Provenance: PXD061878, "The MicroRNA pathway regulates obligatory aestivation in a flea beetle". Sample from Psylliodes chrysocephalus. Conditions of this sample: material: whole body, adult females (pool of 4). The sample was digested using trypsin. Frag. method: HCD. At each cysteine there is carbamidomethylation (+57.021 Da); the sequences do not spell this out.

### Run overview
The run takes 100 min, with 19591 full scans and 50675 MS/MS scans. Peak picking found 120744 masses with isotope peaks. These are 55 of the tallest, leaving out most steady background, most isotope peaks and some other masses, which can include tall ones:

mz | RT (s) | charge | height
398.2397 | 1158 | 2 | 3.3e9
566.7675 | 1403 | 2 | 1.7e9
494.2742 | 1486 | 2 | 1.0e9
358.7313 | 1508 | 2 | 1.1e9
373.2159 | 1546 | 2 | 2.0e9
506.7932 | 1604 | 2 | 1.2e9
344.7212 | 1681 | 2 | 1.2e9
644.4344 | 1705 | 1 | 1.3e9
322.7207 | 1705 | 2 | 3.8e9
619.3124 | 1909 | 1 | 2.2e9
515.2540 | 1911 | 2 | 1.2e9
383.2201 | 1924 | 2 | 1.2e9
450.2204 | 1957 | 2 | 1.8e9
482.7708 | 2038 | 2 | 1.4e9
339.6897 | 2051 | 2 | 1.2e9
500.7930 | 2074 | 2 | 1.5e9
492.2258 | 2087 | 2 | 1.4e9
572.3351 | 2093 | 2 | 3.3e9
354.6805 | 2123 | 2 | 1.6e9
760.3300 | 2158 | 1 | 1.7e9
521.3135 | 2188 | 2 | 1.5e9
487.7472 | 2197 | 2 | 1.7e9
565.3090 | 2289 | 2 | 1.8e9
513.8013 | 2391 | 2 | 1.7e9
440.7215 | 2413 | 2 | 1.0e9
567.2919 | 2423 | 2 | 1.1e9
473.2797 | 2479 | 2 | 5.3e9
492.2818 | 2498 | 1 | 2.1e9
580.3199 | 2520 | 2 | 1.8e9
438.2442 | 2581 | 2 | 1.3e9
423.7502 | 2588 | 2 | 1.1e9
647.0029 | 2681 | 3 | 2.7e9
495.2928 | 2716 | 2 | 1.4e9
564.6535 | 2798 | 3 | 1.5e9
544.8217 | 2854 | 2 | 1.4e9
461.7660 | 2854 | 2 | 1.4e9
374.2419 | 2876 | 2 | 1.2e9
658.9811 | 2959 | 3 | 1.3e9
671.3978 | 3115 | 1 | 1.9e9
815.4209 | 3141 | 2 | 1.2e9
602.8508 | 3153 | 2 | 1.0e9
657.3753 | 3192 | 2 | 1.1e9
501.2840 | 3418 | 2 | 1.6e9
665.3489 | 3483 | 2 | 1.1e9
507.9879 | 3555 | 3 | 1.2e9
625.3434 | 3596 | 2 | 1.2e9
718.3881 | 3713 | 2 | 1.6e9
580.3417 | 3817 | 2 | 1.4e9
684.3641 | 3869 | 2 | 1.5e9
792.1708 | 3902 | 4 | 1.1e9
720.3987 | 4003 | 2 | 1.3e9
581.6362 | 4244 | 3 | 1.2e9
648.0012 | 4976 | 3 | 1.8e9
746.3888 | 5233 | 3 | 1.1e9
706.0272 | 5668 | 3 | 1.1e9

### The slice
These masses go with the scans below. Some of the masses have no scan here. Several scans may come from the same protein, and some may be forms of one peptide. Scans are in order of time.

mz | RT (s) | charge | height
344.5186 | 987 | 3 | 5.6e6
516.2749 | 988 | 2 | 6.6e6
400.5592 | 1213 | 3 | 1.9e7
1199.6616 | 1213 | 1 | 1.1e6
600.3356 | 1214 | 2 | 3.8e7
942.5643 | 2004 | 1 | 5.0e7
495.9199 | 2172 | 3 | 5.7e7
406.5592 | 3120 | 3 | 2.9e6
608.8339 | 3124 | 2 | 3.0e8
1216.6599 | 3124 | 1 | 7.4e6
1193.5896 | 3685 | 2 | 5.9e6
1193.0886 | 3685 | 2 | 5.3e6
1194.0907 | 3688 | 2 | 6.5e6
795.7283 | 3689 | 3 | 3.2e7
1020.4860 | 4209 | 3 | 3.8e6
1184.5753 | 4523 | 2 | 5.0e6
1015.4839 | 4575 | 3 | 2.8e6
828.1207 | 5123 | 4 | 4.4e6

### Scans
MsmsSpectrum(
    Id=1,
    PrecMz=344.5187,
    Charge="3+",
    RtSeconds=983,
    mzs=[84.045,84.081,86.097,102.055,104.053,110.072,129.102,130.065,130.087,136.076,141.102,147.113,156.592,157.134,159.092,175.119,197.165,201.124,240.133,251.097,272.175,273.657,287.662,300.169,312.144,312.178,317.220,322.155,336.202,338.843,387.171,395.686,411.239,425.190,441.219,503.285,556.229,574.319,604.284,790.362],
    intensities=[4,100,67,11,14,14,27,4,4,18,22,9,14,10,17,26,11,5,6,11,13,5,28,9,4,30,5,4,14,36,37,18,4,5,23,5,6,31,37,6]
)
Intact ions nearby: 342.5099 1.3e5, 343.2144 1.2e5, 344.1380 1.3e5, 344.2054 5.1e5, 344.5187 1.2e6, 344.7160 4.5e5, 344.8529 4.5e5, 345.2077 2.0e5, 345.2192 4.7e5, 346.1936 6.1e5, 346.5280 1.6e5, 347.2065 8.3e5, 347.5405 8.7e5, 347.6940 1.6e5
Peptide candidates: {"KIWYEHR": 0.99}
Peak identities:
m/z 84.045: immonium E-H2O
m/z 84.081: immonium K-NH3
m/z 86.097: immonium L/I
m/z 102.055: immonium E
m/z 110.072: immonium H
m/z 136.076: immonium Y
m/z 156.592: y(2)++
m/z 159.092: immonium W
m/z 175.119: y(1)
m/z 272.175: internal IW-CO
m/z 300.169: internal IW
m/z 312.178: y(2)
m/z 338.843: precursor-NH3+++
m/z 387.171: y(5)-NH3++
m/z 395.686: y(5)++
m/z 411.239: b(3)-NH3
m/z 441.219: y(3)
m/z 604.284: y(4)
m/z 790.362: y(5)

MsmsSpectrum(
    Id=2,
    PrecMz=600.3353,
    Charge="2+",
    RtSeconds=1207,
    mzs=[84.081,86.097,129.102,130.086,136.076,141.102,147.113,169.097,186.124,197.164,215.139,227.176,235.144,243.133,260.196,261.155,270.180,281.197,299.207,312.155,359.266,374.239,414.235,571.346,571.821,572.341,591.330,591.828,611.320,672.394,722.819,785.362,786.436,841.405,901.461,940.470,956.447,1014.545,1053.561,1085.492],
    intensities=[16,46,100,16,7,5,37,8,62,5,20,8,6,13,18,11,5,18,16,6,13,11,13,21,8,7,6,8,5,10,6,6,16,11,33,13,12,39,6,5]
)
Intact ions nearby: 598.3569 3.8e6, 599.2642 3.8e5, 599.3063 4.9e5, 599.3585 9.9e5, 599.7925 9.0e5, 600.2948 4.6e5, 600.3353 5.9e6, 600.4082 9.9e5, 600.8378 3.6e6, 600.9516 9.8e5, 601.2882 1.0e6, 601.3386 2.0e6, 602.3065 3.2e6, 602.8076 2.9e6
Peptide candidates: {"GKLDNTPDVIK": 0.99}
Peak identities:
m/z 84.081: immonium K-NH3
m/z 86.097: immonium L/I
m/z 129.102: y(1)-H2O
m/z 130.086: y(1)-NH3
m/z 147.113: y(1)
m/z 169.097: b(2)-NH3
m/z 186.124: b(2)
m/z 260.196: y(2)
m/z 281.197: b(3)-H2O
m/z 299.207: b(3)
m/z 312.155: internal PDV
m/z 359.266: y(3)
m/z 414.235: b(4)
m/z 571.346: y(5)
m/z 571.821: y(10)++
m/z 591.330: precursor-H2O++
m/z 591.828: precursor-H2O++ isotope
m/z 611.320: b(6)-H2O
m/z 672.394: y(6)
m/z 786.436: y(7)
m/z 841.405: b(8)
m/z 901.461: y(8)
m/z 940.470: b(9)
m/z 1014.545: y(9)
m/z 1053.561: b(10)

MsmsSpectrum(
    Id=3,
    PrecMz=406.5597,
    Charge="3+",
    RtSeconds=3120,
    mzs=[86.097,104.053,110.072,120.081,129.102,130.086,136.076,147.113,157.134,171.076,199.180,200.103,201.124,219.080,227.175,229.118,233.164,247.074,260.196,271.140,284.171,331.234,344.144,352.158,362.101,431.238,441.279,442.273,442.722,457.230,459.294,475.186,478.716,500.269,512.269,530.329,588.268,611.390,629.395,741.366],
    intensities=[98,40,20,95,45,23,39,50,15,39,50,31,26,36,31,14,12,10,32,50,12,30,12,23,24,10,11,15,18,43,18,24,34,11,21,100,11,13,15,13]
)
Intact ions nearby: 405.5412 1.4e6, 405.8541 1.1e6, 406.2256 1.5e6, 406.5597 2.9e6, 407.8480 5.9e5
Peptide candidates: {"LIDDMVAQAIK with an M+1 precursor": 0.99}
Peak identities:
m/z 86.097: immonium L/I
m/z 104.053: immonium M
m/z 129.102: y(1)-H2O
m/z 130.086: y(1)-NH3
m/z 147.113: y(1)
m/z 199.180: a(2)
m/z 200.103: internal AQ
m/z 201.124: internal ID-CO
m/z 219.080: internal DM-CO
m/z 227.175: b(2)
m/z 229.118: internal ID
m/z 247.074: internal DM
m/z 260.196: y(2)
m/z 271.140: internal AQA
m/z 331.234: y(3)
m/z 344.144: internal IDD
m/z 362.101: internal DDM
m/z 441.279: y(4)-H2O
m/z 442.273: y(4)-NH3
m/z 457.230: b(4)
m/z 459.294: y(4)
m/z 475.186: internal IDDM
m/z 530.329: y(5)
m/z 588.268: b(5)
m/z 629.395: y(6)

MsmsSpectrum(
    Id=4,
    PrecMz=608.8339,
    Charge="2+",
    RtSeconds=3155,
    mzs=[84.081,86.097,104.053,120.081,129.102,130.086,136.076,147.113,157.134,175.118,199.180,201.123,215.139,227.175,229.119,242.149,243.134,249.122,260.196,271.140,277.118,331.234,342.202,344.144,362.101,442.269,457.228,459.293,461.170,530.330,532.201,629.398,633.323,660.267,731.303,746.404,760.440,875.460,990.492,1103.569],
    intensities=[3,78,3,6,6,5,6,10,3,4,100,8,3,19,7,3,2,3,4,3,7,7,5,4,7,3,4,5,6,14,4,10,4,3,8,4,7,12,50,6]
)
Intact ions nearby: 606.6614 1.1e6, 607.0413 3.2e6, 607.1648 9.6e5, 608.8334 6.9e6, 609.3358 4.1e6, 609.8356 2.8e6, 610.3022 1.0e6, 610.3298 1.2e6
Peptide candidates: {"LIDDMVAQAIK": 0.99}
Peak identities:
m/z 84.081: immonium K-NH3
m/z 86.097: immonium L/I
m/z 104.053: immonium M
m/z 129.102: y(1)-H2O
m/z 130.086: y(1)-NH3
m/z 147.113: y(1)
m/z 199.180: a(2)
m/z 201.123: internal ID-CO
m/z 227.175: b(2)
m/z 229.119: internal ID
m/z 260.196: y(2)
m/z 271.140: internal AQA
m/z 331.234: y(3)
m/z 342.202: b(3)
m/z 344.144: internal IDD
m/z 362.101: internal DDM
m/z 442.269: y(4)-NH3
m/z 457.228: b(4)
m/z 459.293: y(4)
m/z 461.170: internal DDMV
m/z 530.330: y(5)
m/z 629.398: y(6)
m/z 760.440: y(7)
m/z 875.460: y(8)
m/z 990.492: y(9)
m/z 1103.569: y(10)

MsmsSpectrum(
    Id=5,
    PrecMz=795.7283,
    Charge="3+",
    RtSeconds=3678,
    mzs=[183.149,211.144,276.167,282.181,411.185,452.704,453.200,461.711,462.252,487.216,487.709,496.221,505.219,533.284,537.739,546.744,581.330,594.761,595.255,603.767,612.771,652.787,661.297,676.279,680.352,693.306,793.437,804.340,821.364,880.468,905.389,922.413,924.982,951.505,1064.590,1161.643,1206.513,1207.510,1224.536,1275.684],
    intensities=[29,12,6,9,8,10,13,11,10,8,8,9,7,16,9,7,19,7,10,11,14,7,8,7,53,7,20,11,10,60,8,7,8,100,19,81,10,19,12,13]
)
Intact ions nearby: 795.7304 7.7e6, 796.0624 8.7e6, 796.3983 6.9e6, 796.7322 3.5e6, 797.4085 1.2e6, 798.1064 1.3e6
Peptide candidates: {"QHQQGNQTSTNPIASIFAWTR": 0.99}
Peak identities:
m/z 183.149: internal PI-CO
m/z 211.144: internal PI
m/z 276.167: y(2)
m/z 282.181: internal PIA
m/z 411.185: b(7)++
m/z 452.704: b(8)-H2O++
m/z 453.200: b(8)-NH3++
m/z 461.711: b(8)++
m/z 496.221: b(9)-H2O++
m/z 533.284: y(4)
m/z 546.744: b(10)-H2O++
m/z 581.330: y(10)++
m/z 603.767: b(11)-H2O++
m/z 612.771: b(11)++
m/z 652.787: b(12)-NH3++
m/z 661.297: b(12)++
m/z 676.279: b(6)-NH3
m/z 680.352: y(5)
m/z 693.306: b(6)
m/z 793.437: y(6)
m/z 804.340: b(7)-NH3
m/z 821.364: b(7)
m/z 880.468: y(7)
m/z 905.389: b(8)-NH3
m/z 922.413: b(8)
m/z 951.505: y(8)
m/z 1064.590: y(9)
m/z 1161.643: y(10)
m/z 1207.510: b(11)-NH3
m/z 1224.536: b(11)
m/z 1275.684: y(11)

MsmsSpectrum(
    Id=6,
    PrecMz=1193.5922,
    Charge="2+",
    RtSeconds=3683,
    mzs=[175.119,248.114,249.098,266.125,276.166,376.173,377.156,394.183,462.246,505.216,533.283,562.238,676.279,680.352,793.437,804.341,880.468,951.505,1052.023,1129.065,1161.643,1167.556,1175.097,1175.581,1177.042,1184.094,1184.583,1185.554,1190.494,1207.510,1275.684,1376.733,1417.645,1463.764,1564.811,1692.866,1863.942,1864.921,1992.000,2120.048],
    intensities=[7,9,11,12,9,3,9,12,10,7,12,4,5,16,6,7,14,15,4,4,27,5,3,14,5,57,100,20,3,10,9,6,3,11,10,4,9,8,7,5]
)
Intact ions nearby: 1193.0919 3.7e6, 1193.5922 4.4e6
Peptide candidates: {"QHQQGNQTSTNPIASIFAWTR with an M+1 precursor": 0.99}
Peak identities:
m/z 175.119: y(1)
m/z 248.114: b(2)-H2O
m/z 249.098: b(2)-NH3
m/z 266.125: b(2)
m/z 276.166: y(2)
m/z 376.173: b(3)-H2O
m/z 377.156: b(3)-NH3
m/z 394.183: b(3)
m/z 462.246: y(3)
m/z 505.216: b(4)-NH3
m/z 533.283: y(4)
m/z 562.238: b(5)-NH3
m/z 676.279: b(6)-NH3
m/z 680.352: y(5)
m/z 793.437: y(6)
m/z 804.341: b(7)-NH3
m/z 880.468: y(7)
m/z 951.505: y(8)
m/z 1052.023: y(19)-NH3++
m/z 1129.065: y(20)++
m/z 1161.643: y(10)
m/z 1184.094: precursor-H2O++
m/z 1184.583: precursor-NH3++
m/z 1207.510: b(11)-NH3
m/z 1275.684: y(11)
m/z 1376.733: y(12)
m/z 1417.645: b(13)-NH3
m/z 1463.764: y(13)
m/z 1564.811: y(14)
m/z 1692.866: y(15)
m/z 1863.942: y(17)
m/z 1992.000: y(18)
m/z 2120.048: y(19)

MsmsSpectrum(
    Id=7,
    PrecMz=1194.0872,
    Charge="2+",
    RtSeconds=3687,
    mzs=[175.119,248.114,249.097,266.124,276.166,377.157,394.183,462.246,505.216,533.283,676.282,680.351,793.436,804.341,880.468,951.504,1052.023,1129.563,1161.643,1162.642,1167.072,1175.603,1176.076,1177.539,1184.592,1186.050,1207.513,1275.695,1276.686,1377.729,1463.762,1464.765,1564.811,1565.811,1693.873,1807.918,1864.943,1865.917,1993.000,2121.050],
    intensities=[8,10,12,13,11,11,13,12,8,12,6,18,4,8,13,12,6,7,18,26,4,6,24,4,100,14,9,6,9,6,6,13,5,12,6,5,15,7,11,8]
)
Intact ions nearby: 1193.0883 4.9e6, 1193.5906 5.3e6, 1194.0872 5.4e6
Peptide candidates: {"QHQQGN[Deamidated]QTSTNPIASIFAWTR with an M+1 precursor": 0.45, "QHQQGNQ[Deamidated]TSTNPIASIFAWTR with an M+1 precursor": 0.35, "other": 0.20}
Peak identities (best match):
m/z 175.119: y(1)
m/z 248.114: b(2)-H2O
m/z 249.097: b(2)-NH3
m/z 266.124: b(2)
m/z 276.166: y(2)
m/z 377.157: b(3)-NH3
m/z 394.183: b(3)
m/z 462.246: y(3)
m/z 505.216: b(4)-NH3
m/z 533.283: y(4)
m/z 676.282: b(6)-H2O
m/z 680.351: y(5)
m/z 793.436: y(6)
m/z 804.341: b(7)-H2O
m/z 880.468: y(7)
m/z 951.504: y(8)
m/z 1052.023: y(19)-H2O++
m/z 1161.643: y(10)
m/z 1162.642: y(10) isotope
m/z 1207.513: b(11)-H2O
m/z 1275.695: y(11)
m/z 1463.762: y(13)
m/z 1464.765: y(13) isotope
m/z 1564.811: y(14)
m/z 1565.811: y(14) isotope
m/z 2121.050: y(19)

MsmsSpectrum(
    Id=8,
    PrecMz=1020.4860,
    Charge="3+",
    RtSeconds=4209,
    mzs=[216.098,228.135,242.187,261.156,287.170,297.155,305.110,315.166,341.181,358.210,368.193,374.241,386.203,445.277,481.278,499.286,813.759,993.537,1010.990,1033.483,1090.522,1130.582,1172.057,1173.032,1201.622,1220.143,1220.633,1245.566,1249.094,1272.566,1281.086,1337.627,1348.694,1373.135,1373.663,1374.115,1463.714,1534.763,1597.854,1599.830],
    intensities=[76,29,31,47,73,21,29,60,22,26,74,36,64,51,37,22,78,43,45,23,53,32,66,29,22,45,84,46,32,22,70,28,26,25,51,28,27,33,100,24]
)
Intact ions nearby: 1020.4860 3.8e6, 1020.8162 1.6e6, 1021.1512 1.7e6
Peptide candidates: {"SAGVALAM[Oxidation]YNTDDSIADFAHSSFQVALNK": 0.99}
Peak identities:
m/z 216.098: b(3)
m/z 228.135: internal QV
m/z 261.156: y(2)
m/z 287.170: a(4)
m/z 297.155: b(4)-H2O
m/z 315.166: b(4)
m/z 358.210: a(5)
m/z 368.193: b(5)-H2O
m/z 374.241: y(3)
m/z 386.203: b(5)
m/z 445.277: y(4)
m/z 481.278: b(6)-H2O
m/z 499.286: b(6)
m/z 993.537: y(9)
m/z 1033.483: y(19)++
m/z 1090.522: y(20)++
m/z 1130.582: y(10)
m/z 1172.057: y(21)++
m/z 1201.622: y(11)
m/z 1245.566: y(22)++
m/z 1272.566: y(23)-NH3++
m/z 1281.086: y(23)++
m/z 1337.627: y(24)++
m/z 1348.694: y(12)
m/z 1373.135: y(25)++
m/z 1463.714: y(13)
m/z 1534.763: y(14)

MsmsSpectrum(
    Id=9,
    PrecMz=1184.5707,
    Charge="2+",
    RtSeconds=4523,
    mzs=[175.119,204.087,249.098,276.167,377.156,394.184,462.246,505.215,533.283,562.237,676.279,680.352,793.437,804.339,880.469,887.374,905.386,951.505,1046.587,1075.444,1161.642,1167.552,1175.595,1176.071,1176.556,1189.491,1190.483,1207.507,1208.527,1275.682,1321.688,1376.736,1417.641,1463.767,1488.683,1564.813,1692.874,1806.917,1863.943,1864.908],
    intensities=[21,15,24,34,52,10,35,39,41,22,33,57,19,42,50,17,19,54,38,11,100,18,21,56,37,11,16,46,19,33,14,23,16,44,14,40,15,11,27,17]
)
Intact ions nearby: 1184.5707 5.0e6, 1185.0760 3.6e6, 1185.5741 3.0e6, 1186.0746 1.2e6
Compared with scan 5, the neutral mass is about 17.04 Da lighter. The peaks in common include scan 5's y(2), y(4), y(5), y(6), y(7), y(8), y(10) and y(11). Shifted by that mass: scan 5's b(6) to 676.279, b(7) to 804.339, b(8) to 905.386, b(11) to 1207.507.
Peptide candidates: {"[Gln->pyro-Glu]-QHQQGNQTSTNPIASIFAWTR": 0.99}
Peak identities:
m/z 175.119: y(1)
m/z 249.098: b(2)
m/z 276.167: y(2)
m/z 377.156: b(3)
m/z 394.184: internal HQQ
m/z 462.246: y(3)
m/z 505.215: b(4)
m/z 533.283: y(4)
m/z 562.237: b(5)
m/z 676.279: b(6)
m/z 680.352: y(5)
m/z 793.437: y(6)
m/z 804.339: b(7)
m/z 880.469: y(7)
m/z 887.374: b(8)-H2O
m/z 905.386: b(8)
m/z 951.505: y(8)
m/z 1046.587: y(9)-H2O
m/z 1161.642: y(10)
m/z 1176.071: precursor-NH3++
m/z 1189.491: b(11)-H2O
m/z 1190.483: b(11)-NH3
m/z 1207.507: b(11)
m/z 1275.682: y(11)
m/z 1376.736: y(12)
m/z 1417.641: b(13)
m/z 1463.767: y(13)
m/z 1488.683: b(14)
m/z 1564.813: y(14)
m/z 1692.874: y(15)
m/z 1806.917: y(16)
m/z 1863.943: y(17)

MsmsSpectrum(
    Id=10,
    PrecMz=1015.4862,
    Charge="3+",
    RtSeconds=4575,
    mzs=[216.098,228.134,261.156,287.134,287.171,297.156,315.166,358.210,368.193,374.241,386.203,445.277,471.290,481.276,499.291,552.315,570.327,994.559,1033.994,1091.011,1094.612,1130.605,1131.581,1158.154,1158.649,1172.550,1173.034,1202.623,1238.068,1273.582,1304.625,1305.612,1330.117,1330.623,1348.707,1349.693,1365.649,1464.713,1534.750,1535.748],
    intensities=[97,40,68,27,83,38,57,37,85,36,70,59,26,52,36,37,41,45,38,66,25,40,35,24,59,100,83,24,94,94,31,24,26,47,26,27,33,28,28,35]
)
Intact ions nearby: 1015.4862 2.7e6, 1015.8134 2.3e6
Compared with scan 8, this peptide measures about 15.00 Da lighter. Recurring here: that scan's b(3), b(4), b(5), b(6), y(2), y(3) and y(4). Moved by the same mass, divided by the ion's charge: scan 8's y(22)++ to 1238.068, y(23)++ to 1273.582, y(24)++ to 1330.117, y(25)++ to 1365.649.
Peptide candidates: {"SAGVALAMYNTDDSIADFAHSSFQ[Deamidated]VALNK": 0.90}
Peak identities:
m/z 216.098: b(3)
m/z 228.134: internal LN
m/z 261.156: y(2)
m/z 287.171: a(4)
m/z 297.156: b(4)-H2O
m/z 315.166: b(4)
m/z 358.210: a(5)
m/z 368.193: b(5)-H2O
m/z 374.241: y(3)
m/z 386.203: b(5)
m/z 445.277: y(4)
m/z 481.276: b(6)-H2O
m/z 499.291: b(6)
m/z 552.315: b(7)-H2O
m/z 570.327: b(7)
m/z 1033.994: y(19)++
m/z 1091.011: y(20)++
m/z 1131.581: y(10)
m/z 1172.550: y(21)++
m/z 1202.623: y(11)
m/z 1238.068: y(22)++
m/z 1273.582: y(23)++
m/z 1330.117: y(24)++
m/z 1330.623: y(24)++ isotope
m/z 1349.693: y(12)
m/z 1365.649: y(25)++
m/z 1464.713: y(13)
m/z 1535.748: y(14)

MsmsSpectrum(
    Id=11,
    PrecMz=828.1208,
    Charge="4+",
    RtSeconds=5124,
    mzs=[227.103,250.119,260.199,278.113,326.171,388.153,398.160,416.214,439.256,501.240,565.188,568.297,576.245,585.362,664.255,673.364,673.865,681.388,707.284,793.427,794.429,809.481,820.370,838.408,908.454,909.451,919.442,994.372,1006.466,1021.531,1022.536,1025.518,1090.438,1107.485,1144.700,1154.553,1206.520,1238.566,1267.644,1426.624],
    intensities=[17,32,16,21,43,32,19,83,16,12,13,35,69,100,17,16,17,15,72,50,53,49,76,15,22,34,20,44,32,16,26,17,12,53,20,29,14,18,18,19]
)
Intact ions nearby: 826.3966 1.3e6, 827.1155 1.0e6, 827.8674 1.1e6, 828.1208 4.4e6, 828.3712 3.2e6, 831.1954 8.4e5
Peptide candidates: {"NYDGDVQSDIVAQGYGSLGMMTSVLMCPDGK with an M+1 precursor": 0.90}
Peak identities:
m/z 250.119: a(2)
m/z 278.113: b(2)
m/z 416.214: y(4)
m/z 565.188: b(5)
m/z 576.245: y(5)
m/z 664.255: b(6)
m/z 707.284: y(6)
m/z 820.370: y(7)
m/z 919.442: y(8)
m/z 994.372: b(9)
m/z 1006.466: y(9)
m/z 1090.438: b(10)-NH3
m/z 1206.520: b(11)
m/z 1238.566: y(11)
m/z 1426.624: y(13)

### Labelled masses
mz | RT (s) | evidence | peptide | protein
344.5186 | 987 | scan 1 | KIWYEHR | Isocitrate dehydrogenase [NADP] (A0A9P0CM69)
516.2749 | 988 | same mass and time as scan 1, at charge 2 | KIWYEHR | Isocitrate dehydrogenase [NADP] (A0A9P0CM69)
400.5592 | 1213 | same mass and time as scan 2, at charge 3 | GKLDNTPDVIK | Isocitrate dehydrogenase [NADP] (A0A9P0CM69)
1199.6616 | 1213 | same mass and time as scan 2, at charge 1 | GKLDNTPDVIK | Isocitrate dehydrogenase [NADP] (A0A9P0CM69)
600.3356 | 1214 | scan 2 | GKLDNTPDVIK | Isocitrate dehydrogenase [NADP] (A0A9P0CM69)
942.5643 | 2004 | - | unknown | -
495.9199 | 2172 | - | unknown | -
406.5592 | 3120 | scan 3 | LIDDMVAQAIK with an M+1 precursor | Isocitrate dehydrogenase [NADP] (A0A9P0CM69)
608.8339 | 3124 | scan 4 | LIDDMVAQAIK | Isocitrate dehydrogenase [NADP] (A0A9P0CM69)
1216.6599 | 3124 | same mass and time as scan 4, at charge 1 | LIDDMVAQAIK | Isocitrate dehydrogenase [NADP] (A0A9P0CM69)
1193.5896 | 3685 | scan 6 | QHQQGNQTSTNPIASIFAWTR with an M+1 precursor | Isocitrate dehydrogenase [NADP] (A0A9P0CM69)
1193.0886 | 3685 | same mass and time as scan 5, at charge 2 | QHQQGNQTSTNPIASIFAWTR | Isocitrate dehydrogenase [NADP] (A0A9P0CM69)
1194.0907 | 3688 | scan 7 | QHQQGN[Deamidated]QTSTNPIASIFAWTR with an M+1 precursor (only a guess) | Isocitrate dehydrogenase [NADP] (A0A9P0CM69), if the peptide is right
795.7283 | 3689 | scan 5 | QHQQGNQTSTNPIASIFAWTR | Isocitrate dehydrogenase [NADP] (A0A9P0CM69)
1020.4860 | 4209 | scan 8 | SAGVALAM[Oxidation]YNTDDSIADFAHSSFQVALNK | Isocitrate dehydrogenase [NADP] (A0A9P0CM69)
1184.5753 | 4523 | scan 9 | [Gln->pyro-Glu]-QHQQGNQTSTNPIASIFAWTR | Isocitrate dehydrogenase [NADP] (A0A9P0CM69)
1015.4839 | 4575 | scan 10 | SAGVALAMYNTDDSIADFAHSSFQ[Deamidated]VALNK | Isocitrate dehydrogenase [NADP] (A0A9P0CM69)
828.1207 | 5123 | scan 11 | NYDGDVQSDIVAQGYGSLGMMTSVLMCPDGK with an M+1 precursor | Isocitrate dehydrogenase [NADP] (A0A9P0CM69)

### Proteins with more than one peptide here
- Scans 1, 2, 3, 4, 5, 6, 8, 9, 10 and 11: 6 peptides of Isocitrate dehydrogenase [NADP] (PSYICH_LOCUS5210, A0A9P0CM69). These scans cover residues 207-235, 275-292, 303-333, 350-370 and 376-386 of its 441 residues. Scan 7 may belong here too.